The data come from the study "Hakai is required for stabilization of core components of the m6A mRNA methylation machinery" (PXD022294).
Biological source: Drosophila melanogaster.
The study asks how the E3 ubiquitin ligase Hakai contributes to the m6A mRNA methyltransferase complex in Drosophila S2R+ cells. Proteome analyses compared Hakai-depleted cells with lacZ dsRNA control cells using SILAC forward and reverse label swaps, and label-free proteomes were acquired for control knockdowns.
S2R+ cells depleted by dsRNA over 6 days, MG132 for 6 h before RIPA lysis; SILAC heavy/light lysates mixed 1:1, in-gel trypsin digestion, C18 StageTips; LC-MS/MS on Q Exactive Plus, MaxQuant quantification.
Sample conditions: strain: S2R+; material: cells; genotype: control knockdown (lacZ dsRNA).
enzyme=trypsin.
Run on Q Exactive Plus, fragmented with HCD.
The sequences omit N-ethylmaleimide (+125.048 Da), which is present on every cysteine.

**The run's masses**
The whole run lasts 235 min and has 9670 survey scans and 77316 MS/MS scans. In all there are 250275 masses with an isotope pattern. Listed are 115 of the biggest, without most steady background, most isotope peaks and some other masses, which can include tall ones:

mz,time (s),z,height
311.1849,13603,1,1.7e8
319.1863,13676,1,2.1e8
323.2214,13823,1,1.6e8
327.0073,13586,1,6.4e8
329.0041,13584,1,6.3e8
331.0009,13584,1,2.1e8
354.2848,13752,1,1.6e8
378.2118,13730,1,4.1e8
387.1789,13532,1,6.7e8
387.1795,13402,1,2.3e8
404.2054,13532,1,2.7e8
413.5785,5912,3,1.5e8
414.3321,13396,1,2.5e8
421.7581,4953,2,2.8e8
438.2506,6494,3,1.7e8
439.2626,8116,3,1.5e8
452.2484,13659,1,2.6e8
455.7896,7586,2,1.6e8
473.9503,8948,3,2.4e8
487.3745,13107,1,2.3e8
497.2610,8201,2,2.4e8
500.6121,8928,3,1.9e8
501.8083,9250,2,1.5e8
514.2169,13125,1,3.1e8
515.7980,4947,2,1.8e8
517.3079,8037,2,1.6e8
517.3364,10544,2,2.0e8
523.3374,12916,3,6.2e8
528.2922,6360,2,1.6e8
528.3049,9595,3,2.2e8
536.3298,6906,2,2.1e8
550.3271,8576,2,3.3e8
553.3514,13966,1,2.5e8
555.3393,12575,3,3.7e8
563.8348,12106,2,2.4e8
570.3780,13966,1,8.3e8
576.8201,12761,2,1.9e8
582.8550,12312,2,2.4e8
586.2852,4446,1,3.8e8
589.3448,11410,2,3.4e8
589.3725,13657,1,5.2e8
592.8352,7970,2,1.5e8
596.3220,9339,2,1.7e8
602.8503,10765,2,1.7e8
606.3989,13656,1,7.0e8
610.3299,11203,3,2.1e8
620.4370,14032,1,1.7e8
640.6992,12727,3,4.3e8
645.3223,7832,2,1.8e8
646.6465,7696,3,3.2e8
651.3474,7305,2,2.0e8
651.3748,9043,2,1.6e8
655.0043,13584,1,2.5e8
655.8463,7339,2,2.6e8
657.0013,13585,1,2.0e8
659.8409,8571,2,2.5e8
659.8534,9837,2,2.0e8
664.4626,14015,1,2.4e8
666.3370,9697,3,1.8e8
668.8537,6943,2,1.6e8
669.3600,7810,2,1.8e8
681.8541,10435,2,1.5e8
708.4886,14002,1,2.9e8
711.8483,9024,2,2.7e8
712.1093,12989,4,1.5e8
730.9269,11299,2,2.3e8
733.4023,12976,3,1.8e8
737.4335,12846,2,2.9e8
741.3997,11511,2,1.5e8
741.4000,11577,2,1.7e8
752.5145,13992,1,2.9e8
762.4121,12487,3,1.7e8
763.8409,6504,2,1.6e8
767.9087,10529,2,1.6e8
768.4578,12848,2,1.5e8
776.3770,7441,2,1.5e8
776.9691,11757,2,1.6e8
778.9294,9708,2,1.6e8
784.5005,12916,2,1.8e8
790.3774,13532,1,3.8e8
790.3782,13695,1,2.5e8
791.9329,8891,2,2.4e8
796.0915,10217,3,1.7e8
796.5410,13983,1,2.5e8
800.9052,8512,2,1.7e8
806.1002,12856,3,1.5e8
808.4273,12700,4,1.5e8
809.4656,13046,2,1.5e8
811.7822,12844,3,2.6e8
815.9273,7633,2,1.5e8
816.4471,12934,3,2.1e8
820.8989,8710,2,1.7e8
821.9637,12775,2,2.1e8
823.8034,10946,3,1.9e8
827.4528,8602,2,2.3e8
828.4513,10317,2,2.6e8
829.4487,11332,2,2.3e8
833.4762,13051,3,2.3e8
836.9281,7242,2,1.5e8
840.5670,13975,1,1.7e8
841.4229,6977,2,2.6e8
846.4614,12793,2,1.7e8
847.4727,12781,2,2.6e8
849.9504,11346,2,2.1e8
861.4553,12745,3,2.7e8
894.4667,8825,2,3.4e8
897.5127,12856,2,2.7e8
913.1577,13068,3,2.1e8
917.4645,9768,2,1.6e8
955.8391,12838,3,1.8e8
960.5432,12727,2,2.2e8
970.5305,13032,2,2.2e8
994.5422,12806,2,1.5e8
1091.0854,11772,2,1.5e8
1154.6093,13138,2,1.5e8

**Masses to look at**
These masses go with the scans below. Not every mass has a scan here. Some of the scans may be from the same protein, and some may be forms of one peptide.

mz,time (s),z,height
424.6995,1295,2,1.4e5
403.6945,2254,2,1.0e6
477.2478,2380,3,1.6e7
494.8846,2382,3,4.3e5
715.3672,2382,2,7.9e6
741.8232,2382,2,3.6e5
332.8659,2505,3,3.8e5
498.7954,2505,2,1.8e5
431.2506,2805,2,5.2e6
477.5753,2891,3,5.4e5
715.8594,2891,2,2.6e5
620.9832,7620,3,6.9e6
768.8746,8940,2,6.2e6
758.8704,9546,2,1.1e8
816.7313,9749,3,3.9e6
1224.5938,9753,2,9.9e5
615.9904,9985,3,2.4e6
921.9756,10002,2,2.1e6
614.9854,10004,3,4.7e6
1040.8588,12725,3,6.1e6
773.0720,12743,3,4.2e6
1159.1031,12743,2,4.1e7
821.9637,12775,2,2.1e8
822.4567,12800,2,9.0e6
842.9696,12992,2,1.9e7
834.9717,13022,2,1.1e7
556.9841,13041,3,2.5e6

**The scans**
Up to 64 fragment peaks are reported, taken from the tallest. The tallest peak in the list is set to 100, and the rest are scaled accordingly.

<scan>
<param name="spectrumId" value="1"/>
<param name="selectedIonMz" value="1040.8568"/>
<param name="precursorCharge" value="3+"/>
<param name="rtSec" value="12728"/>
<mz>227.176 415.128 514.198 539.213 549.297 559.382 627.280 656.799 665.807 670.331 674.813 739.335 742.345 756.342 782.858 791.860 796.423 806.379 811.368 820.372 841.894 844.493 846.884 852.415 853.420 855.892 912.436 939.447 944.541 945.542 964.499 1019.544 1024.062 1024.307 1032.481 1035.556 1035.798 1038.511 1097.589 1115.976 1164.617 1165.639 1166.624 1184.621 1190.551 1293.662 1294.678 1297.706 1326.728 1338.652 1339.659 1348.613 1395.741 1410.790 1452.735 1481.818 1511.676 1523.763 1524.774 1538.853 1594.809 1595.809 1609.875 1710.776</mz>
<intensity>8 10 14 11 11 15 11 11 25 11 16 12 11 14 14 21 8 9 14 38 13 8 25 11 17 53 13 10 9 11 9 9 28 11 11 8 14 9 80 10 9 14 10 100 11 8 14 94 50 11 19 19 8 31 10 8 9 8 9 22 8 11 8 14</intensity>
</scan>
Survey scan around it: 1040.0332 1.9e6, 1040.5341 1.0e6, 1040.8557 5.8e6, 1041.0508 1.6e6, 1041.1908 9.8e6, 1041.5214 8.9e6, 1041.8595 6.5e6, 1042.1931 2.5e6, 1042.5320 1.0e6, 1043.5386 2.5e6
Top candidate: SGEGM(ox)GIRLDSASAYAGAIISPYYDSLLVK
Reliability: probable
From: Pyruvate carboxylase (Pcb, Q0E9E2)
Fragment assignments:
227.176	int II
539.213	int PYYD
549.297	y9(2+)
559.382	y5
665.807	b14-H2O(2+)
674.813	b14(2+)
739.335	int PYYDSL
756.342	b15(2+)
782.858	b16-H2O(2+)
791.860	b16(2+)
811.368	b17-H2O(2+)
820.372	b17(2+)
846.884	b18-H2O(2+)
855.892	b18(2+)
912.436	b19(2+)
1032.481	b10
1097.589	y9
1184.621	y10
1190.551	b12
1297.706	y11
1348.613	b14
1410.790	y12
1481.818	y13
1511.676	b15
1538.853	y14
1609.875	y15
1710.776	b18

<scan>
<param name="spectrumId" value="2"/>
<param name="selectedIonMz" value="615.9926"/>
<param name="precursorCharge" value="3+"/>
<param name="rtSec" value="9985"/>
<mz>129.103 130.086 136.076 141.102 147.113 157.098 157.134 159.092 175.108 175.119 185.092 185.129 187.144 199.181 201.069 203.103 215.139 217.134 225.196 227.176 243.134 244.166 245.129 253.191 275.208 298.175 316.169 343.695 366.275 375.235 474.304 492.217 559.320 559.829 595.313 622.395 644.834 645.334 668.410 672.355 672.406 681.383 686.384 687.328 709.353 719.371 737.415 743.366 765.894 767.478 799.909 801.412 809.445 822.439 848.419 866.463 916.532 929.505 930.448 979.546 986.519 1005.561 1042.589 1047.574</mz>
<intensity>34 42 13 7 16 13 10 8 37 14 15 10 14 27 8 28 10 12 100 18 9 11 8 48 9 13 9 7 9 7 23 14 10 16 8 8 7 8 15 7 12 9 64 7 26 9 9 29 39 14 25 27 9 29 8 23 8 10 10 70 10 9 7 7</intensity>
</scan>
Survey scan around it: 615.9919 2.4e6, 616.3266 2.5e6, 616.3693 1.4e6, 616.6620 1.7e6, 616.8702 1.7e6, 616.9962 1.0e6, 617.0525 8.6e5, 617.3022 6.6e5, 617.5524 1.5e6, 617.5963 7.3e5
Top candidate: GLREVLVCEGPEAFAK with an M+3 precursor
Reliability: likely
From: Pyruvate carboxylase (Pcb, Q0E9E2), if the peptide is right
Fragment assignments:
129.103	y1-H2O
130.086	y1-NH3
147.113	y1
375.235	b7-H2O(2+)
668.410	b6
719.371	y7
767.478	b7
848.419	y8

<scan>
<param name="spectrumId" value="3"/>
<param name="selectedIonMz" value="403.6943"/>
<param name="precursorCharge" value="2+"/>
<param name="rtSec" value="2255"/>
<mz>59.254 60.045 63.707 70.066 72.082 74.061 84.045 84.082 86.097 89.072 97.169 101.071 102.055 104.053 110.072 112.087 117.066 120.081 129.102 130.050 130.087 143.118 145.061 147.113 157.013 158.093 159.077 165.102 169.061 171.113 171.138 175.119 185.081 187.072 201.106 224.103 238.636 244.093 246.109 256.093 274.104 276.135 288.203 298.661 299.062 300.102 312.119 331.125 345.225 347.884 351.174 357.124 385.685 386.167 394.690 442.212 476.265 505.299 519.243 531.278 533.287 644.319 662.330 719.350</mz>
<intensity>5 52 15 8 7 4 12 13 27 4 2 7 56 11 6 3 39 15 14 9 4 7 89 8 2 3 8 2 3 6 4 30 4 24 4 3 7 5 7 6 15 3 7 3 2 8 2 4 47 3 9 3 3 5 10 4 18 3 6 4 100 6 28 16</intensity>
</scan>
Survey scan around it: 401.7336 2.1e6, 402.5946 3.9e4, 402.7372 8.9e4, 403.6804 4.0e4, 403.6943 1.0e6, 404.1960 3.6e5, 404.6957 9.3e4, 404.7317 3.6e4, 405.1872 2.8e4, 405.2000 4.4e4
Top candidate: SGEGMGIR
Reliability: confident
From: Pyruvate carboxylase (Pcb, Q0E9E2)
Fragment assignments:
60.045	a1
84.045	imm(E-H2O)
86.097	imm(L/I)
102.055	imm(E)
104.053	imm(M)
112.087	imm(R-NH3)
117.066	a2
143.118	int GI-CO
145.061	b2
158.093	y1-NH3
159.077	int GE-CO
169.061	int GE-H2O
171.113	int GI
175.119	y1
187.072	int GE
238.636	y4(2+)
244.093	int GEG
246.109	a3
256.093	b3-H2O
274.104	b3
288.203	y2
331.125	b4
345.225	y3
351.174	y7-H2O(2+)
394.690	parent-H2O(2+)
476.265	y4
533.287	y5
644.319	y6-H2O
662.330	y6
719.350	y7

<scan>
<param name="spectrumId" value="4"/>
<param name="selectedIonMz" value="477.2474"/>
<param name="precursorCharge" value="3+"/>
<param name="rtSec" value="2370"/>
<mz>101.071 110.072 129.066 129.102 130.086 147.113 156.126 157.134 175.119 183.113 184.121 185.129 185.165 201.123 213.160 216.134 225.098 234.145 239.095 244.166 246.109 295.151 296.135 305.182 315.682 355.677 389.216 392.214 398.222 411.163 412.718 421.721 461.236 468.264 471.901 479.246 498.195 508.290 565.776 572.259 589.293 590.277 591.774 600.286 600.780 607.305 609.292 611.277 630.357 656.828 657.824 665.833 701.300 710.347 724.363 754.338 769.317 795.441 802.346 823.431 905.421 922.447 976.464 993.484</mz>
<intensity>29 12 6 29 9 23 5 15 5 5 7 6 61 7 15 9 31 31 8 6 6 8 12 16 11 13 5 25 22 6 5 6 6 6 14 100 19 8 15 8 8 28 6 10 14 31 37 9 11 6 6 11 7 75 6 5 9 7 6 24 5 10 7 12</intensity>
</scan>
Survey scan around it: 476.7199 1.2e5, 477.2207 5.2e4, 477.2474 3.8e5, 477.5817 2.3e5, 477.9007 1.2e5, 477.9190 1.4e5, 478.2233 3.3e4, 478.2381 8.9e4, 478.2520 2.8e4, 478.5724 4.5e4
Top candidate: VISHASDLQSSASK
Reliability: confident
From: Pyruvate carboxylase (Pcb, Q0E9E2)
Fragment assignments:
101.071	imm(Q)
110.072	imm(H)
129.102	y1-H2O
130.086	y1-NH3
147.113	y1
183.113	int IS-H2O
185.165	a2
201.123	int IS
213.160	b2
216.134	y2-H2O
225.098	int SH
234.145	y2
246.109	int SSA
295.151	y6-H2O(2+)
296.135	int SHA
305.182	y3
355.677	b7(2+)
392.214	y4
411.163	int HASD
461.236	y5-H2O
479.246	y5
508.290	b5
565.776	y11(2+)
589.293	y6-H2O
590.277	y6-NH3
600.286	y12-H2O(2+)
600.780	y12-NH3(2+)
607.305	y6
609.292	y12(2+)
656.828	y13-H2O(2+)
665.833	y13(2+)
710.347	b7
795.441	a8
823.431	b8
905.421	y9-NH3
922.447	y9
976.464	y10-NH3
993.484	y10
Apparently also in the isolation window: NRWDETPKTER, 3+, precursor 477.90. Ions: y1 175.119, b4 572.259, y5 630.357, b5 701.300, b6 802.346

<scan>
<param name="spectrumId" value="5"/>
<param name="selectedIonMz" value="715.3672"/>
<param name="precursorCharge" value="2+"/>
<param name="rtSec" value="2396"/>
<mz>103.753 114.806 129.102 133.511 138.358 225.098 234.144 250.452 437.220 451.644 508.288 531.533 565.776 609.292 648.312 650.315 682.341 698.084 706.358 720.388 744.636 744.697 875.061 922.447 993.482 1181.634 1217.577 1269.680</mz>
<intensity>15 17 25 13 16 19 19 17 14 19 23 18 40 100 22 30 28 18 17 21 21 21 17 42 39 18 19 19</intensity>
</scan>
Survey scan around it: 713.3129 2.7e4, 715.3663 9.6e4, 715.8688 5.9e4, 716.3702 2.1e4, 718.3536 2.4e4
The same neutral mass as scan 4, in a different charge state and at about the same time. Shared peaks include scan 4's b5, y2, y9, y10, y11(2+) and y12(2+).
Top candidate: VISHASDLQSSASK
Reliability: probable
From: Pyruvate carboxylase (Pcb, Q0E9E2)
Fragment assignments:
129.102	y1-H2O
225.098	int SH
234.144	y2
508.288	b5
565.776	y11(2+)
609.292	y12(2+)
706.358	parent-H2O(2+)
720.388	y7
922.447	y9
993.482	y10
1217.577	y12

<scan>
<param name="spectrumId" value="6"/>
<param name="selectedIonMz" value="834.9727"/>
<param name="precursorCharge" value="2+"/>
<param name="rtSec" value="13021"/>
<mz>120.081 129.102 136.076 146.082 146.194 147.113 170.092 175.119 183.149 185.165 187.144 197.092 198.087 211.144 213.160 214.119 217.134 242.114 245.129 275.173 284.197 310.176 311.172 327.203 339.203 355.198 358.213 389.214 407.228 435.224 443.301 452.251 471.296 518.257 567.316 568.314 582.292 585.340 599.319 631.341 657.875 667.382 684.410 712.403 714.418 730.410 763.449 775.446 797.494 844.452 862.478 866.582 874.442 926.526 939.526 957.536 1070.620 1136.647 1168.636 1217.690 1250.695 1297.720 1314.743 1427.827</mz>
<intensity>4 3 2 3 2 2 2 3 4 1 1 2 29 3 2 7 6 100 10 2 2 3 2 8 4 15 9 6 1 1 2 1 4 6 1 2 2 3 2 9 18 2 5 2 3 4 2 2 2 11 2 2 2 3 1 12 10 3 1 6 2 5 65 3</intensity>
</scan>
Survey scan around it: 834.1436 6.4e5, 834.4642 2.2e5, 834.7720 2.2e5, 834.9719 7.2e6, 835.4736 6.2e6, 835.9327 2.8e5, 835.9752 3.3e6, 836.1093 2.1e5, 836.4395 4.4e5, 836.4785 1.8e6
Top candidate: (+26)-TNIPFLLNVLENQK
Reliability: likely
From: Pyruvate carboxylase (Pcb, Q0E9E2), if the peptide is right
Fragment assignments:
120.081	imm(F)
129.102	y1-H2O
147.113	y1
183.149	int IP-CO
185.165	int VL-CO
211.144	int IP
213.160	int VL
214.119	a2
217.134	int PF-CO
242.114	b2
245.129	int PF
275.173	y2
327.203	a3
355.198	b3
358.213	int IPF
389.214	y3
435.224	b4-NH3
452.251	b4
471.296	int IPFL
518.257	y4
582.292	b5-NH3
585.340	int PFLLN
599.319	b5
631.341	y5
657.875	y11(2+)
684.410	a6
712.403	b6
714.418	y12(2+)
730.410	y6
844.452	y7
939.526	b8
957.536	y8
1070.620	y9
1217.690	y10
1297.720	y11-NH3
1314.743	y11
1427.827	y12

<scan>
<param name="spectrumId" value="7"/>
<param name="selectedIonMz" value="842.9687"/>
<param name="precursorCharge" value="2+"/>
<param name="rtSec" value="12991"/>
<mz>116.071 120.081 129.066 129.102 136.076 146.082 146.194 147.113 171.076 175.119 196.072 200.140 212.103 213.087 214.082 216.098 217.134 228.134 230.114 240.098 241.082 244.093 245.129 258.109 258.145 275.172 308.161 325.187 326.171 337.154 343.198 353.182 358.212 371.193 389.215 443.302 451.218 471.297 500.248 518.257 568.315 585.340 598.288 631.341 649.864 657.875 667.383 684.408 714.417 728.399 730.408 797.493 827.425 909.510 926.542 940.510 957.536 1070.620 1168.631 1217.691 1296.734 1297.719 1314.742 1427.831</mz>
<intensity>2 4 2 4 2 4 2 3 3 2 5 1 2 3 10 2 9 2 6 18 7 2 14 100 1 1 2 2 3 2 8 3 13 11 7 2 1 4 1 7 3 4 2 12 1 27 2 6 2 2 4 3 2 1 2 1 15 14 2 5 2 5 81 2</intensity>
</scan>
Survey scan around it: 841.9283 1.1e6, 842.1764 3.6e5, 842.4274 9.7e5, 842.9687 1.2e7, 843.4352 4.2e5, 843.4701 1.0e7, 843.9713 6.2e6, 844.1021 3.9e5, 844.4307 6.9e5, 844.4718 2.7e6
Top candidate: (ac)-TNIPFLLNVLENQK
Reliability: likely
From: Pyruvate carboxylase (Pcb, Q0E9E2), if the peptide is right
Fragment assignments:
116.071	a1
120.081	imm(F)
129.102	y1-H2O
147.113	y1
200.140	int NI-CO
216.098	int EN-CO
217.134	int PF-CO
228.134	int NI
230.114	a2
240.098	b2-H2O
241.082	b2-NH3
244.093	int EN
245.129	int PF
258.109	b2
258.145	y2-NH3
275.172	y2
325.187	int NIP
343.198	a3
353.182	b3-H2O
358.212	int IPF
371.193	b3
389.215	y3
451.218	b4-NH3
471.297	int IPFL
500.248	y4-H2O
518.257	y4
585.340	int PFLLN
598.288	b5-NH3
631.341	y5
657.875	y11(2+)
684.408	int PFLLNV
714.417	y12(2+)
728.399	b6
730.408	y6
827.425	y7-NH3
940.510	y8-NH3
957.536	y8
1070.620	y9
1217.691	y10
1297.719	y11-NH3
1314.742	y11
1427.831	y12

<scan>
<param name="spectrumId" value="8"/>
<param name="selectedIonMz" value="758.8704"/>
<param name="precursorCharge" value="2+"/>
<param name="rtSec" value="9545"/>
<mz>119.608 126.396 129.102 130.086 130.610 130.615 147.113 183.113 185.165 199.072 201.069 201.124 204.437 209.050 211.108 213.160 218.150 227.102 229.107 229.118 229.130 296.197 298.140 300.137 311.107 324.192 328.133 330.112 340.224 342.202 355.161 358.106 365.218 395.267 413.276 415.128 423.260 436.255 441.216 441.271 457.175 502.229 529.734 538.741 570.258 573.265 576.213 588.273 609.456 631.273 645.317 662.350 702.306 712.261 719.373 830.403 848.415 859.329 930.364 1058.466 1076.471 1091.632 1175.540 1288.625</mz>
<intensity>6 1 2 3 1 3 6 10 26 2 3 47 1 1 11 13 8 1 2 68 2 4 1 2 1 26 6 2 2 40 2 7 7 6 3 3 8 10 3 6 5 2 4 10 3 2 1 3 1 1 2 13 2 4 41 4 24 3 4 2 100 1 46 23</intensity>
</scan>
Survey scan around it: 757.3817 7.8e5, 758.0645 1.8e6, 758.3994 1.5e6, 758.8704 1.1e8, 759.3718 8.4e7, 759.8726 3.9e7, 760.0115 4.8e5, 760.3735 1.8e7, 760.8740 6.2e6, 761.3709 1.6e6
Top candidate: EVLVCEGPEAFAK
Reliability: confident
From: Pyruvate carboxylase (Pcb, Q0E9E2)
Fragment assignments:
129.102	y1-H2O
130.086	y1-NH3
147.113	y1
185.165	int VL-CO
201.124	a2
211.108	b2-H2O
213.160	int VL
218.150	y2
227.102	int PE
229.118	b2
298.140	int PEA
300.137	int VC-CO
324.192	b3-H2O
328.133	int VC
330.112	int CE-CO
342.202	b3
355.161	int GPEA
358.106	int CE
365.218	y3
413.276	a4
415.128	int CEG
423.260	b4-H2O
436.255	y4
441.216	int LVC
441.271	b4
457.175	int VCE
529.734	y9-H2O(2+)
538.741	y9(2+)
570.258	int LVCE
588.273	y10(2+)
662.350	y6
719.373	y7
830.403	y8-H2O
848.415	y8
1058.466	y9-H2O
1076.471	y9
1175.540	y10
1288.625	y11

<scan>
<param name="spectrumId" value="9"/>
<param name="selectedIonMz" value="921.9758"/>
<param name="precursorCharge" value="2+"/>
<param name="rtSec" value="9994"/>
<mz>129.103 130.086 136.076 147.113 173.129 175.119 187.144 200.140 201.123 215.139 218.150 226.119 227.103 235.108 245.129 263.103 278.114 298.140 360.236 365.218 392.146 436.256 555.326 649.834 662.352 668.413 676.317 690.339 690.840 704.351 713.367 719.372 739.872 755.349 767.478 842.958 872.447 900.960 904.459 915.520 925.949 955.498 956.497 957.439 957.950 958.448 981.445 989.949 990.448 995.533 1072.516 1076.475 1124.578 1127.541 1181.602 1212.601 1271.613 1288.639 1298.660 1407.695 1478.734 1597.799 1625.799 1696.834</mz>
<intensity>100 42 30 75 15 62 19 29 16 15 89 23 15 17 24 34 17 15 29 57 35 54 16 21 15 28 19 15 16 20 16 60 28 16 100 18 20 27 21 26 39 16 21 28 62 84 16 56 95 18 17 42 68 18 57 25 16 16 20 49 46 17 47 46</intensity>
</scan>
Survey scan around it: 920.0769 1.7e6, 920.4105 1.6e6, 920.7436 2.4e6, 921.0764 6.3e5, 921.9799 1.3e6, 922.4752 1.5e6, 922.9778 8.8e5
Relative to scan 8, the neutral mass is about 326.21 Da heavier. Shared peaks include scan 8's y1, y2, y3, y4, y6, y7 and y9. Moved by the same mass: that scan's b2 to 555.326 (b5 here), b3 to 668.413 (b6 here), b4 to 767.478 (b7 here).
Top candidate: GLREVLVCEGPEAFAK
Reliability: confident
From: Pyruvate carboxylase (Pcb, Q0E9E2)
Fragment assignments:
129.103	y1-H2O
130.086	y1-NH3
147.113	y1
200.140	y2-H2O
201.123	y2-NH3
218.150	y2
227.103	int PE
298.140	int PEA
365.218	y3
436.256	y4
555.326	b5
662.352	y6
668.413	b6
704.351	b12(2+)
719.372	y7
739.872	b13(2+)
767.478	b7
995.533	b8
1076.475	y9
1124.578	b9
1181.602	b10
1407.695	b12
1478.734	b13
1597.799	a14
1625.799	b14
1696.834	b15

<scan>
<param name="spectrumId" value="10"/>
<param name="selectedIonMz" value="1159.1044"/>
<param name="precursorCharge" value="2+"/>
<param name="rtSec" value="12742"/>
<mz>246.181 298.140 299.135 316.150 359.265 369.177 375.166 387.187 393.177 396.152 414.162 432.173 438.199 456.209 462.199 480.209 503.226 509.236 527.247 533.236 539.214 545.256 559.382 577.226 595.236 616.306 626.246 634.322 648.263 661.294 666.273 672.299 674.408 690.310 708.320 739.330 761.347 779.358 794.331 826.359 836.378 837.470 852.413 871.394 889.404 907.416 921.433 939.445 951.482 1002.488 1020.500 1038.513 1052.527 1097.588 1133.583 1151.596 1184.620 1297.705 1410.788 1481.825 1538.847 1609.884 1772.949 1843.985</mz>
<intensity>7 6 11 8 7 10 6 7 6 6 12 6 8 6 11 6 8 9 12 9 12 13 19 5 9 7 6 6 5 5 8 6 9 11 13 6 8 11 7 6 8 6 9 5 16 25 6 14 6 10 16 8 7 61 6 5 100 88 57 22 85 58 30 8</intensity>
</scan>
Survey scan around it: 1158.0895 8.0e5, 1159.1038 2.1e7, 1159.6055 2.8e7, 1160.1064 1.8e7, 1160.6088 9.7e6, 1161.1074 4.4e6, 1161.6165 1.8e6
Relative to scan 1, the neutral mass is about 803.35 Da lighter. Recurring here: scan 1's y5, y9, y10, y11, y12, y13, y14 and y15. Moved by the same mass: that scan's b12 to 387.187 (b4 here), b14 to 545.256 (b6 here), b15 to 708.320 (b7 here), b18 to 907.416 (b10 here).
Top candidate: LDSASAYAGAIISPYYDSLLVK
Reliability: confident
From: Pyruvate carboxylase (Pcb, Q0E9E2)
Fragment assignments:
246.181	y2
298.140	b3-H2O
316.150	b3
359.265	y3
369.177	b4-H2O
387.187	b4
393.177	int ASAY
456.209	b5-H2O
527.247	b6-H2O
539.214	int PYYD
545.256	b6
559.382	y5
626.246	int PYYDS
674.408	y6
690.310	b7-H2O
708.320	b7
739.330	int PYYDSL
761.347	b8-H2O
779.358	b8
836.378	b9
837.470	y7
889.404	b10-H2O
907.416	b10
1002.488	b11-H2O
1020.500	b11
1097.588	y9
1133.583	b12
1184.620	y10
1297.705	y11
1410.788	y12
1481.825	y13
1538.847	y14
1609.884	y15
1772.949	y16
1843.985	y17

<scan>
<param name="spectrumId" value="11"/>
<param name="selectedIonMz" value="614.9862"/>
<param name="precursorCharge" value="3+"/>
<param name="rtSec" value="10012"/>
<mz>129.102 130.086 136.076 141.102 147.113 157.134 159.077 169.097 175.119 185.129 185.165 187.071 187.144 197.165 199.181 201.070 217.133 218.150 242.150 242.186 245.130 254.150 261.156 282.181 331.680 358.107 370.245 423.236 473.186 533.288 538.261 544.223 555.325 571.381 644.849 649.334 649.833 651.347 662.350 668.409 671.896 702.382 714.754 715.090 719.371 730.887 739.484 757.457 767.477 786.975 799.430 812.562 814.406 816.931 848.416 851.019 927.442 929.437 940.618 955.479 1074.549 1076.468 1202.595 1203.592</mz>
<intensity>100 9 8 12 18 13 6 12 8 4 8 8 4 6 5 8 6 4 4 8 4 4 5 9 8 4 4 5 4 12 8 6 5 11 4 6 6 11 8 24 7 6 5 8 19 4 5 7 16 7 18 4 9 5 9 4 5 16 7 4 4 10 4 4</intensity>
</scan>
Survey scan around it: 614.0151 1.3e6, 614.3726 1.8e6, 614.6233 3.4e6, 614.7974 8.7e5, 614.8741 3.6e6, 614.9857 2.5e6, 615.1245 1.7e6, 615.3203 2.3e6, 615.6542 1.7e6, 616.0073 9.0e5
The same neutral mass as scan 9, in a different charge state and at about the same time. Shared peaks include that scan's b5, b6, b7, y1, y2, y6, y7 and y9.
Top candidate: GLREVLVCEGPEAFAK
Reliability: confident
From: Pyruvate carboxylase (Pcb, Q0E9E2)
Fragment assignments:
129.102	y1-H2O
130.086	y1-NH3
147.113	y1
218.150	y2
331.680	y6(2+)
555.325	b5
662.350	y6
668.409	b6
719.371	y7
739.484	a7
767.477	b7
848.416	y8
1076.468	y9

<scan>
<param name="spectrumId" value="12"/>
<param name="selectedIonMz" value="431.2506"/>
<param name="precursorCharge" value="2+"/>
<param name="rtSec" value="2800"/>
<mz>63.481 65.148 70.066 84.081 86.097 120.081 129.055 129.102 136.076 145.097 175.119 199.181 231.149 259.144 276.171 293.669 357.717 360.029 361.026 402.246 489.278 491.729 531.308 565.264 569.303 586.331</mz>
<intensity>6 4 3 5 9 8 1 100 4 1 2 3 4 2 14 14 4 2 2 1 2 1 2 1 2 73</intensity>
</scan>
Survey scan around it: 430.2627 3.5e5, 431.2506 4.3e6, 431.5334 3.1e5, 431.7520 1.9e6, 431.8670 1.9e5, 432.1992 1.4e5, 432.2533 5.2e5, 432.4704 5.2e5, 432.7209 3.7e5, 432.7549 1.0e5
Top candidate: FKPSLNR
Reliability: confident
From: Pyruvate carboxylase (Pcb, Q0E9E2)
Fragment assignments:
70.066	imm(P)
84.081	imm(K-NH3)
86.097	imm(L/I)
120.081	imm(F)
175.119	y1
259.144	b2-NH3
276.171	b2
293.669	y5(2+)
357.717	y6(2+)
402.246	y3
489.278	y4
569.303	y5-NH3
586.331	y5

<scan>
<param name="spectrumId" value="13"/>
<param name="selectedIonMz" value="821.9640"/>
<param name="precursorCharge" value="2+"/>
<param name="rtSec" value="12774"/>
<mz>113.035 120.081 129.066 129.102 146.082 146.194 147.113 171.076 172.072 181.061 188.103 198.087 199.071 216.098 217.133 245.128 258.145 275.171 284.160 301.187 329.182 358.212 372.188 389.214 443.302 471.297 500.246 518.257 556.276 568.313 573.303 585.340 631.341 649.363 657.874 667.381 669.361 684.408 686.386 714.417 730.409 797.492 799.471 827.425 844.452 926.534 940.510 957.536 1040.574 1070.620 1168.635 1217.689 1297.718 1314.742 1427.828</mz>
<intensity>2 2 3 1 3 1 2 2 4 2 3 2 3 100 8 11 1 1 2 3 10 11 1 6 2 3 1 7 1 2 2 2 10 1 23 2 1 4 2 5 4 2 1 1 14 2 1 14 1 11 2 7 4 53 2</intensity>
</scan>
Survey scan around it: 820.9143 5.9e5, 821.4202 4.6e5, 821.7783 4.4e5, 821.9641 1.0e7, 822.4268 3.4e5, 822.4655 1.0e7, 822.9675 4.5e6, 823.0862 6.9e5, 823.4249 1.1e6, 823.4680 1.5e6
Top candidate: TNIPFLLNVLENQK
Reliability: confident
From: Pyruvate carboxylase (Pcb, Q0E9E2)
Fragment assignments:
120.081	imm(F)
129.102	y1-H2O
147.113	y1
188.103	a2
198.087	b2-H2O
199.071	b2-NH3
216.098	b2
217.133	int PF-CO
245.128	int PF
258.145	y2-NH3
275.171	y2
301.187	a3
329.182	b3
358.212	int IPF
372.188	y3-NH3
389.214	y3
471.297	int IPFL
500.246	y4-H2O
518.257	y4
556.276	b5-NH3
573.303	b5
585.340	int PFLLN
631.341	y5
649.363	y11-NH3(2+)
657.874	y11(2+)
669.361	b6-NH3
684.408	int PFLLNV
686.386	b6
714.417	y12(2+)
730.409	y6
799.471	b7
827.425	y7-NH3
844.452	y7
940.510	y8-NH3
957.536	y8
1070.620	y9
1217.689	y10
1297.718	y11-NH3
1314.742	y11
1427.828	y12

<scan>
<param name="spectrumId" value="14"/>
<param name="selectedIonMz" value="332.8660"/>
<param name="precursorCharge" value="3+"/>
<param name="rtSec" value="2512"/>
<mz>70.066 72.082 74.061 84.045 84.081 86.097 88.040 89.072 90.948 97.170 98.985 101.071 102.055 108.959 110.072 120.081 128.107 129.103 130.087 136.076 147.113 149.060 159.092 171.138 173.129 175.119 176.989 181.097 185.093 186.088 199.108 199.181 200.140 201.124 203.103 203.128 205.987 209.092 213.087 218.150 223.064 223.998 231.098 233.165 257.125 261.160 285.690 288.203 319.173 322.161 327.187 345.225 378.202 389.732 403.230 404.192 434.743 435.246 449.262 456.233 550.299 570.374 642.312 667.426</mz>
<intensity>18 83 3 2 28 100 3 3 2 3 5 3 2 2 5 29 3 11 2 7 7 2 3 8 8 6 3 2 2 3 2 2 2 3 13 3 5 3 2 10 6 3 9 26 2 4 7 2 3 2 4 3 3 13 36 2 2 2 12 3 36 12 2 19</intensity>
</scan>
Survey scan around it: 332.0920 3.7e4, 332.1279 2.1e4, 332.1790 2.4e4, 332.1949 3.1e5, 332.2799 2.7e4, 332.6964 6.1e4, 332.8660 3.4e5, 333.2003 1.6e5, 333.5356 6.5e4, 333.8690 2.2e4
Top candidate: VTEPPKGLR
Reliability: confident
From: Pyruvate carboxylase (Pcb, Q0E9E2)
Fragment assignments:
70.066	imm(P)
72.082	imm(V)
74.061	imm(T)
84.045	imm(E-H2O)
84.081	imm(K-NH3)
86.097	imm(L/I)
102.055	imm(E)
173.129	a2
175.119	y1
201.124	b2
203.103	int TE-CO
213.087	int TE-H2O
231.098	int TE
285.690	y5(2+)
288.203	y2
327.187	parent-NH3(3+)
345.225	y3
389.732	y7-H2O(2+)
403.230	b8-NH3(2+)
449.262	y8(2+)
570.374	y5
667.426	y6

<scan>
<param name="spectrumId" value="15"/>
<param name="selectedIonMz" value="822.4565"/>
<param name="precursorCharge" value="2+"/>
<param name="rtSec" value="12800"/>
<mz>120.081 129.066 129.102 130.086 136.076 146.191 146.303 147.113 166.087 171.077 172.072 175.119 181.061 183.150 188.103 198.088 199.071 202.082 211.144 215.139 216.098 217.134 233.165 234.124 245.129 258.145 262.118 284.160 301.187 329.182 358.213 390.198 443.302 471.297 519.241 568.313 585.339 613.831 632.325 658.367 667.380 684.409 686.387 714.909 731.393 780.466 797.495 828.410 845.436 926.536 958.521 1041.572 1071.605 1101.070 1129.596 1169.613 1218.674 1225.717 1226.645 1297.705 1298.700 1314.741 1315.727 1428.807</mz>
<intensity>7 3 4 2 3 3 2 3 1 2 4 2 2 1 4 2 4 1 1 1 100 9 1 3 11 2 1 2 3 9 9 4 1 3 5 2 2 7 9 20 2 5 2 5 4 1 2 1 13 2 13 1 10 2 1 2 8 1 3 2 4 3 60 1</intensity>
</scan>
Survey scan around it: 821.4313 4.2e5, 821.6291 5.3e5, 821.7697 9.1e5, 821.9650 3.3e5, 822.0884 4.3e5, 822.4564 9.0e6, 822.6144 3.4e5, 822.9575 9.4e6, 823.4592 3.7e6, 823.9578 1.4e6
Against scan 13, this peptide measures about 0.98 Da heavier. Recurring here: scan 13's b2, b3, b6 and y1. Shifted by that mass: scan 13's y3 to 390.198, y4 to 519.241, y5 to 632.325, y6 to 731.393, y7 to 845.436.
Top candidate: TNIPFLLNVLENQ(deam)K
Reliability: likely
Alternatives: TNIPFLLNVLEN(deam)QK [unlikely]
From: Pyruvate carboxylase (Pcb, Q0E9E2)
Fragment assignments for the first candidate:
120.081	imm(F)
129.102	y1-H2O
130.086	y1-NH3
147.113	y1
183.150	int IP-CO
188.103	a2
198.088	b2-H2O
199.071	b2-NH3
211.144	int IP
216.098	b2
217.134	int PF-CO
245.129	int PF
258.145	y2-H2O
301.187	a3
329.182	b3
358.213	int IPF
390.198	y3
471.297	int IPFL
519.241	y4
585.339	int PFLLN
632.325	y5
658.367	y11(2+)
684.409	int PFLLNV
686.387	b6
714.909	y12(2+)
731.393	y6
828.410	y7-NH3
845.436	y7
958.521	y8
1071.605	y9
1218.674	y10
1297.705	y11-H2O
1298.700	y11-NH3
1315.727	y11
1428.807	y12

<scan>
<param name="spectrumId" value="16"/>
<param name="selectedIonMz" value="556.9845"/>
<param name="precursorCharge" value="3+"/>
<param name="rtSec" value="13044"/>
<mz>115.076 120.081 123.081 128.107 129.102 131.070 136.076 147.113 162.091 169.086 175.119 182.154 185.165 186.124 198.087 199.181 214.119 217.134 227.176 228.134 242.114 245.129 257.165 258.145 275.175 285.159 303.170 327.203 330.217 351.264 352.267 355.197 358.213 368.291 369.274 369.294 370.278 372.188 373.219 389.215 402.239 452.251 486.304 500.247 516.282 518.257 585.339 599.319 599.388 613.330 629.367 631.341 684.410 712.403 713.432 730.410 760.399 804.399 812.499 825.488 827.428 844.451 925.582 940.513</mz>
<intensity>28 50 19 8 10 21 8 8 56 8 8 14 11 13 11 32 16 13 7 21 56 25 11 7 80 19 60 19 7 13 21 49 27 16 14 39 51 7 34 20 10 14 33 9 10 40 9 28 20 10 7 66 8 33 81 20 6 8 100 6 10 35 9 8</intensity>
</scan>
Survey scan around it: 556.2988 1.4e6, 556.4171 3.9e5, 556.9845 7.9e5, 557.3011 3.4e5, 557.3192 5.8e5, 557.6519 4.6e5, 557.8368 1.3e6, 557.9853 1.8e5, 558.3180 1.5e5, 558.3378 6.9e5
Compared with scan 13, this peptide measures about 26.02 Da heavier. The peaks in common include that scan's y1, y3, y4, y5, y6 and y7. Moved by the same mass: scan 13's b2 to 242.114, b3 to 355.197, b5 to 599.319, b6 to 712.403, b7 to 825.488.
Top candidate: (+26)-TNIPFLLNVLENQK
Reliability: probable
From: Pyruvate carboxylase (Pcb, Q0E9E2)
Fragment assignments:
120.081	imm(F)
129.102	y1-H2O
147.113	y1
214.119	a2
242.114	b2
258.145	y2-NH3
327.203	a3
355.197	b3
358.213	int IPF
372.188	y3-NH3
389.215	y3
452.251	b4
500.247	y4-H2O
518.257	y4
585.339	int PFLLN
599.319	b5
613.330	y5-H2O
631.341	y5
684.410	a6
712.403	b6
730.410	y6
825.488	b7
827.428	y7-NH3
844.451	y7
940.513	y8-NH3

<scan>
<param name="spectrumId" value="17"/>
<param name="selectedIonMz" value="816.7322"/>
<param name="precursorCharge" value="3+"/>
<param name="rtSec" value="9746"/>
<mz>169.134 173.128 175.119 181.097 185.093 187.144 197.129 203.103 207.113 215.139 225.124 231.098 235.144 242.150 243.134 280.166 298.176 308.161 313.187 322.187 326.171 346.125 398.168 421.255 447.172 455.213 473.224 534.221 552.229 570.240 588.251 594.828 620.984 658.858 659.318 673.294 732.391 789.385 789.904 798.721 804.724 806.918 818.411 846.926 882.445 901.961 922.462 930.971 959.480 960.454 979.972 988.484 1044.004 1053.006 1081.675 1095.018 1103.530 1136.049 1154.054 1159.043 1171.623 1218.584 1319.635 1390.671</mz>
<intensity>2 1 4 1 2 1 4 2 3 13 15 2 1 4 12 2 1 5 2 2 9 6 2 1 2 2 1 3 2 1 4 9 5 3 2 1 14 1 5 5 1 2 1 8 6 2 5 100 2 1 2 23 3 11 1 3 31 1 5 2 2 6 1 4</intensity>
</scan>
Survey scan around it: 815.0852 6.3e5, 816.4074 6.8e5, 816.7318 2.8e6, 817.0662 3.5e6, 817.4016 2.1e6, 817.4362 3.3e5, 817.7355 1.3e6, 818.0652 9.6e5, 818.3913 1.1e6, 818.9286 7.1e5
Top candidate: (ac)-VTTEDPANDFQPNTGRLEVFR
Reliability: probable
From: Pyruvate carboxylase (Pcb, Q0E9E2)
Fragment assignments:
175.119	y1
185.093	int TT-H2O
203.103	int TT
215.139	a2
225.124	b2-H2O
231.098	int TE
243.134	b2
322.187	y2
326.171	b3-H2O
346.125	int TED
398.168	int DPAN
421.255	y3
447.172	int TTED
455.213	b4-H2O
473.224	b4
570.240	b5-H2O
588.251	b5
594.828	y10(2+)
658.858	y11(2+)
673.294	int PANDFQ
732.391	y12(2+)
789.904	y13(2+)
846.926	y14(2+)
882.445	y15(2+)
922.462	y16-NH3(2+)
930.971	y16(2+)
979.972	y17-NH3(2+)
988.484	y17(2+)
1044.004	y18-H2O(2+)
1053.006	y18(2+)
1095.018	y19-NH3(2+)
1103.530	y19(2+)
1154.054	y20(2+)
1171.623	y10-NH3

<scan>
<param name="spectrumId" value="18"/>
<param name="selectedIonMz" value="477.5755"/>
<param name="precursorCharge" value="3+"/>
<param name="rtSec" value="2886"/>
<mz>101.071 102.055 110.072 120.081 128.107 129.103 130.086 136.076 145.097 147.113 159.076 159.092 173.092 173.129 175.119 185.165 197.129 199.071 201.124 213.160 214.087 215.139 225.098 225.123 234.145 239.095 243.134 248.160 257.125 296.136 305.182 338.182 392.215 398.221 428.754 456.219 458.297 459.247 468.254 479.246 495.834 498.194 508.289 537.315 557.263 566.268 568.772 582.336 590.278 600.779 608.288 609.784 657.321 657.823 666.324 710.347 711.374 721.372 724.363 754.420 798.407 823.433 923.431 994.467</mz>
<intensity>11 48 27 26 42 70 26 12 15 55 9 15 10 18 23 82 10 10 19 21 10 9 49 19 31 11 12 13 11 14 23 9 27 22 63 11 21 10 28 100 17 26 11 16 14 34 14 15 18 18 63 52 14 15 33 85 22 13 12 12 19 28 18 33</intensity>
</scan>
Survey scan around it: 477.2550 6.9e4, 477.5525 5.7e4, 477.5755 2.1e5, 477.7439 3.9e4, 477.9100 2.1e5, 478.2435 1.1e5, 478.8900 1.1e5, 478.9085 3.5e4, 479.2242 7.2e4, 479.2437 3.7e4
Against scan 4, this peptide measures about 0.98 Da heavier. Recurring here: scan 4's b5, b7, b8, y1, y2, y3, y4 and y5. Shifted by that mass, divided by the ion's charge: that scan's y6 to 608.288, y9 to 923.431, y10 to 994.467, y11(2+) to 566.268, y12(2+) to 609.784.
Top candidate: VISHASDLQ(deam)SSASK
Reliability: confident
From: Pyruvate carboxylase (Pcb, Q0E9E2)
Fragment assignments:
110.072	imm(H)
129.103	y1-H2O
130.086	y1-NH3
147.113	y1
159.076	int AS
173.129	int IS-CO
185.165	a2
201.124	int IS
213.160	b2
215.139	int LQ(deam)-CO
225.098	int SH
234.145	y2
243.134	int LQ(deam)
296.136	y6-NH3(2+)
305.182	y3
338.182	int ISH
392.215	y4
479.246	y5
508.289	b5
557.263	y11-H2O(2+)
566.268	y11(2+)
590.278	y6-H2O
600.779	y12-H2O(2+)
608.288	y6
609.784	y12(2+)
657.321	y13-H2O(2+)
657.823	y13-H2O(2+) isotope
666.324	y13(2+)
710.347	b7
721.372	y7
823.433	b8
923.431	y9
994.467	y10

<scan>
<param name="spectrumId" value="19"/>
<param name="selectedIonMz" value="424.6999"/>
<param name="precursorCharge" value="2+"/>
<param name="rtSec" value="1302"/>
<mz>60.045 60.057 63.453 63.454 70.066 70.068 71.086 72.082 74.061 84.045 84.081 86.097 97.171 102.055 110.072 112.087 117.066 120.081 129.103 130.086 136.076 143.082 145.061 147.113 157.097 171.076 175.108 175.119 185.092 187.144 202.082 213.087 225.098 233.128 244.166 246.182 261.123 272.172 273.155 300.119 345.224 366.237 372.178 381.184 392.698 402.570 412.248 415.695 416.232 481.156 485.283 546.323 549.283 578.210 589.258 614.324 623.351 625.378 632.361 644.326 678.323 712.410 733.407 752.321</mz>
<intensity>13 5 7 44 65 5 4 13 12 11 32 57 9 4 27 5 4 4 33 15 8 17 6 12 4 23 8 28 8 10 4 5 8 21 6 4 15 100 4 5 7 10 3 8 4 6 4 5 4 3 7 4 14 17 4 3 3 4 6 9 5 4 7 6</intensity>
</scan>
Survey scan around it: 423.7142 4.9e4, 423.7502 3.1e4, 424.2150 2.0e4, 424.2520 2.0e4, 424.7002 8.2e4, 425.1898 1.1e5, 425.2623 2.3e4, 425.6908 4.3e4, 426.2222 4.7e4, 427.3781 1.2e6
Top candidate: (+26)-SGEGM(ox)GIR
Reliability: unlikely
From: Pyruvate carboxylase (Pcb, Q0E9E2), if the peptide is right
Fragment assignments:
60.045	imm(S)
84.045	imm(E-H2O)
86.097	imm(L/I)
102.055	imm(E)
112.087	imm(R-NH3)
143.082	a2
171.076	b2
175.119	y1
300.119	b3
345.224	y3
415.695	parent-H2O(2+)
485.283	y5-CH4SO
549.283	y5
614.324	y6-CH4SO
678.323	y6

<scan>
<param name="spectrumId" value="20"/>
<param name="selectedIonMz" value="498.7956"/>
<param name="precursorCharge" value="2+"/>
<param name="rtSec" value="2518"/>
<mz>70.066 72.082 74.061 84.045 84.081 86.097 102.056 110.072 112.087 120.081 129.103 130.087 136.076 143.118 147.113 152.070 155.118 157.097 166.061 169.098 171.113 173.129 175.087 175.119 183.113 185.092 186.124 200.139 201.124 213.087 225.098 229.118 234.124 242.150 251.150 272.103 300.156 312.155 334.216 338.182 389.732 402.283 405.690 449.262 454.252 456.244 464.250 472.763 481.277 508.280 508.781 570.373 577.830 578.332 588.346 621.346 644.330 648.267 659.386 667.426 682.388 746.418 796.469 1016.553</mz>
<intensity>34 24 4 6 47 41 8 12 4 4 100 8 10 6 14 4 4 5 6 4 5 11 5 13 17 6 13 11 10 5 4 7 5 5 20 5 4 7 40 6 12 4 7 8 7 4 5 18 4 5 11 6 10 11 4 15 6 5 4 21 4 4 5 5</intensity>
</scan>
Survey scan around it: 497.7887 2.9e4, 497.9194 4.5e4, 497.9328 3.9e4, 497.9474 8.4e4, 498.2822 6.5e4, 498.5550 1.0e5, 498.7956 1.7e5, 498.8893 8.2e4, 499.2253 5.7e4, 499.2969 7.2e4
Same neutral mass as scan 14, in a different charge state and at about the same time. Shared peaks include scan 14's b2, y1, y5, y6 and y8(2+).
Top candidate: VTEPPKGLR
Reliability: confident
From: Pyruvate carboxylase (Pcb, Q0E9E2)
Fragment assignments:
70.066	imm(P)
72.082	imm(V)
74.061	imm(T)
84.045	imm(E-H2O)
84.081	imm(K-NH3)
86.097	imm(L/I)
102.056	imm(E)
112.087	imm(R-NH3)
173.129	a2
175.119	y1
183.113	b2-H2O
201.124	b2
312.155	b3-H2O
334.216	y6(2+)
389.732	y7-H2O(2+)
449.262	y8(2+)
570.373	y5
667.426	y6
796.469	y7

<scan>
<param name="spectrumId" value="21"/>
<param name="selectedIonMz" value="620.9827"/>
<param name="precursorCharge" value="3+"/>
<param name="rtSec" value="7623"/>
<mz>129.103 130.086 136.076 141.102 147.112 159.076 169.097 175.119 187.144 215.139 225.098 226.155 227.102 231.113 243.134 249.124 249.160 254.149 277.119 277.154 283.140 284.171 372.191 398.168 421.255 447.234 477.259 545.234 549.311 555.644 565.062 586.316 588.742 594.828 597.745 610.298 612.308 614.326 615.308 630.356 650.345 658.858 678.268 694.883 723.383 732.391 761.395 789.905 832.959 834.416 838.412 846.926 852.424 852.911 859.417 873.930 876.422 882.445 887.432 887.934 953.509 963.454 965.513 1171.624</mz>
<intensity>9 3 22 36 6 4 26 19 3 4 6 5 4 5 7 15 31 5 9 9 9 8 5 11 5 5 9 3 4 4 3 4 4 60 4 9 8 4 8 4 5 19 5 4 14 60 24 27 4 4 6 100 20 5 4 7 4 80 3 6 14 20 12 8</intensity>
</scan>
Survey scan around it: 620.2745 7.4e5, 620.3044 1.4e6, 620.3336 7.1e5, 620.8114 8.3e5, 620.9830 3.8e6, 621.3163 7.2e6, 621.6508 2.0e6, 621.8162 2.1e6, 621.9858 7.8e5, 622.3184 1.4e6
Relative to scan 17, this peptide measures about 587.25 Da lighter. Recurring here: that scan's y1, y3, y10(2+), y11(2+), y12(2+), y13(2+), y14(2+) and y15(2+).
Top candidate: PANDFQPNTGRLEVFR
Reliability: confident
From: Pyruvate carboxylase (Pcb, Q0E9E2)
Fragment assignments:
141.102	a2
159.076	int TG
169.097	b2
175.119	y1
215.139	int LE-CO
243.134	int LE
283.140	b3
398.168	b4
421.255	y3
545.234	b5
586.316	y10-NH3(2+)
594.828	y10(2+)
615.308	parent-NH3(3+)
650.345	y11-NH3(2+)
658.858	y11(2+)
723.383	y12-H2O(2+)
732.391	y12(2+)
789.905	y13(2+)
838.412	y14-NH3(2+)
846.926	y14(2+)
873.930	y15-NH3(2+)
882.445	y15(2+)
1171.624	y10-NH3

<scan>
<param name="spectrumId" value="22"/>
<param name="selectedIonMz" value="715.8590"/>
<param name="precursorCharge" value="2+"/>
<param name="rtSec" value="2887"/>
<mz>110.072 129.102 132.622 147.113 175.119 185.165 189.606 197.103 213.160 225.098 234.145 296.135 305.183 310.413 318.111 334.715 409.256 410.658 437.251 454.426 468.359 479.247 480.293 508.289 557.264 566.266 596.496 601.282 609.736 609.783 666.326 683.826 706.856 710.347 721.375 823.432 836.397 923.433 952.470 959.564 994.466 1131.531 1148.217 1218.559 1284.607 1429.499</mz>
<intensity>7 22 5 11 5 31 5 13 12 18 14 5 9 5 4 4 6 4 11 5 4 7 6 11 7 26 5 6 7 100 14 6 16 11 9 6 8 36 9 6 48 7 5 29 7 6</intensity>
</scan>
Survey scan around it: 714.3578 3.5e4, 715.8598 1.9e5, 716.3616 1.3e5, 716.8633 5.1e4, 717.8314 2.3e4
The same neutral mass as scan 18, in a different charge state and at about the same time. Shared peaks include scan 18's y3, y5, y7, y9, y10, y11(2+), y12(2+) and y13(2+).
Top candidate: VISHASDLQ(deam)SSASK
Reliability: confident
From: Pyruvate carboxylase (Pcb, Q0E9E2)
Fragment assignments:
110.072	imm(H)
129.102	y1-H2O
147.113	y1
185.165	a2
197.103	int SH-CO
213.160	b2
225.098	int SH
234.145	y2
296.135	int SHA
305.183	y3
409.256	a4
437.251	b4
479.247	y5
480.293	a5
508.289	b5
557.264	y11-H2O(2+)
566.266	y11(2+)
609.783	y12(2+)
666.326	y13(2+)
706.856	parent-H2O(2+)
710.347	b7
721.375	y7
823.432	b8
836.397	y8
923.433	y9
952.470	b9
994.466	y10
1131.531	y11
1218.559	y12
1284.607	b13

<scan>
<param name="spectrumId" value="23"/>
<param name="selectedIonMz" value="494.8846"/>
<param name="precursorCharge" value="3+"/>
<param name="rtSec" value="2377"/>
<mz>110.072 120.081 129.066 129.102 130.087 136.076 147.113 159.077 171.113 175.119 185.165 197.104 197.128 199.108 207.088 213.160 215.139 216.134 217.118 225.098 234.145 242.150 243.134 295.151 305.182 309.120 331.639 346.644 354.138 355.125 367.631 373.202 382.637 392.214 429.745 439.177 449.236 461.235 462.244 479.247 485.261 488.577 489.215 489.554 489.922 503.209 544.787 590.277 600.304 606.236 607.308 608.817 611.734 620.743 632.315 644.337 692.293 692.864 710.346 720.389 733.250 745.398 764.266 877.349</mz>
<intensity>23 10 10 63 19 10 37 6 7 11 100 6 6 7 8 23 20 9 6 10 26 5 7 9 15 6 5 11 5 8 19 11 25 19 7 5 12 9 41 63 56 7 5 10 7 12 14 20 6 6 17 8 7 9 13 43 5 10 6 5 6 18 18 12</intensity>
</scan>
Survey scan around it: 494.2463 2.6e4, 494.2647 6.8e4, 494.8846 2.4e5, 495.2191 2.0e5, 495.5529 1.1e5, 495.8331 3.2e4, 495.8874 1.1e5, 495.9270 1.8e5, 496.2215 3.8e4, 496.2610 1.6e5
Against scan 4, this peptide measures about 52.91 Da heavier. The peaks in common include scan 4's b2, y1, y2, y3, y4, y5 and y6. Shifted by that mass, divided by the ion's charge: scan 4's y13(2+) to 692.293.
Top candidate: VISHASDLQSSASK plus an iron(III) ion in place of three protons (+52.911 Da), site not determined
Reliability: probable
From: Pyruvate carboxylase (Pcb, Q0E9E2)
Fragment assignments:
110.072	imm(H)
129.102	y1-H2O
130.087	y1-NH3
147.113	y1
159.077	int AS
185.165	a2
197.104	int SH-CO
207.088	int SH-H2O
213.160	b2
216.134	y2-H2O
217.118	y2-NH3
225.098	int SH
234.145	y2
242.150	int LQ
295.151	y6-H2O(2+)
305.182	y3
392.214	y4
461.235	y5-H2O
479.247	y5
489.215	parent-NH3(3+)
590.277	y6-NH3
607.308	y6
692.293	y13(2+)
720.389	y7

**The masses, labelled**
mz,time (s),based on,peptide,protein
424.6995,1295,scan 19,(+26)-SGEGM(ox)GIR (only a guess),"Pcb, if the peptide is right"
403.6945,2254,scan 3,SGEGMGIR,Pcb
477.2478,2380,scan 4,VISHASDLQSSASK,Pcb
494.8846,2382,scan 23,VISHASDLQSSASK with an iron(III) ion in place of three protons (+52.911 Da) (unlocalised),Pcb
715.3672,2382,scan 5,VISHASDLQSSASK,Pcb
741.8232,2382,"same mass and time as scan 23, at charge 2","VISHASDLQSSASK plus an iron(III) ion in place of three protons (+52.911 Da), site not determined",Pcb
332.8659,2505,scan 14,VTEPPKGLR,Pcb
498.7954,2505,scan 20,VTEPPKGLR,Pcb
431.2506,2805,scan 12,FKPSLNR,Pcb
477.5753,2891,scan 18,VISHASDLQ(deam)SSASK,Pcb
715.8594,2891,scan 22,VISHASDLQ(deam)SSASK,Pcb
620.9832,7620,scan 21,PANDFQPNTGRLEVFR,Pcb
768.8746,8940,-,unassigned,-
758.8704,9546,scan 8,EVLVCEGPEAFAK,Pcb
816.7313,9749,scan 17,(ac)-VTTEDPANDFQPNTGRLEVFR,Pcb
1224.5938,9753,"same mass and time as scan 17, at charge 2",(ac)-VTTEDPANDFQPNTGRLEVFR,Pcb
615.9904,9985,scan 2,GLREVLVCEGPEAFAK with an M+3 precursor (uncertain),"Pcb, if the peptide is right"
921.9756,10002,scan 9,GLREVLVCEGPEAFAK,Pcb
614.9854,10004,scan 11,GLREVLVCEGPEAFAK,Pcb
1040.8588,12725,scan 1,SGEGM(ox)GIRLDSASAYAGAIISPYYDSLLVK,Pcb
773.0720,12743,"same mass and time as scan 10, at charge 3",LDSASAYAGAIISPYYDSLLVK,Pcb
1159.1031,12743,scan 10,LDSASAYAGAIISPYYDSLLVK,Pcb
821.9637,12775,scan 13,TNIPFLLNVLENQK,Pcb
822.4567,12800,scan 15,TNIPFLLNVLENQ(deam)K (site uncertain),Pcb
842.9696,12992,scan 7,(ac)-TNIPFLLNVLENQK (uncertain),"Pcb, if the peptide is right"
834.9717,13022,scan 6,(+26)-TNIPFLLNVLENQK (uncertain),"Pcb, if the peptide is right"
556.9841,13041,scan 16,(+26)-TNIPFLLNVLENQK,Pcb

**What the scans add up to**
- Scans 1, 3, 4, 5, 8, 9, 10, 11, 12, 13, 14, 15, 16, 17, 18, 20, 21, 22 and 23: 11 peptides of Pyruvate carboxylase (Pcb, Q0E9E2). These scans cover residues 380-444, 459-472, 492-498 and 553-574 of its 1197 residues. Scans 2, 6, 7 and 19 may belong here too.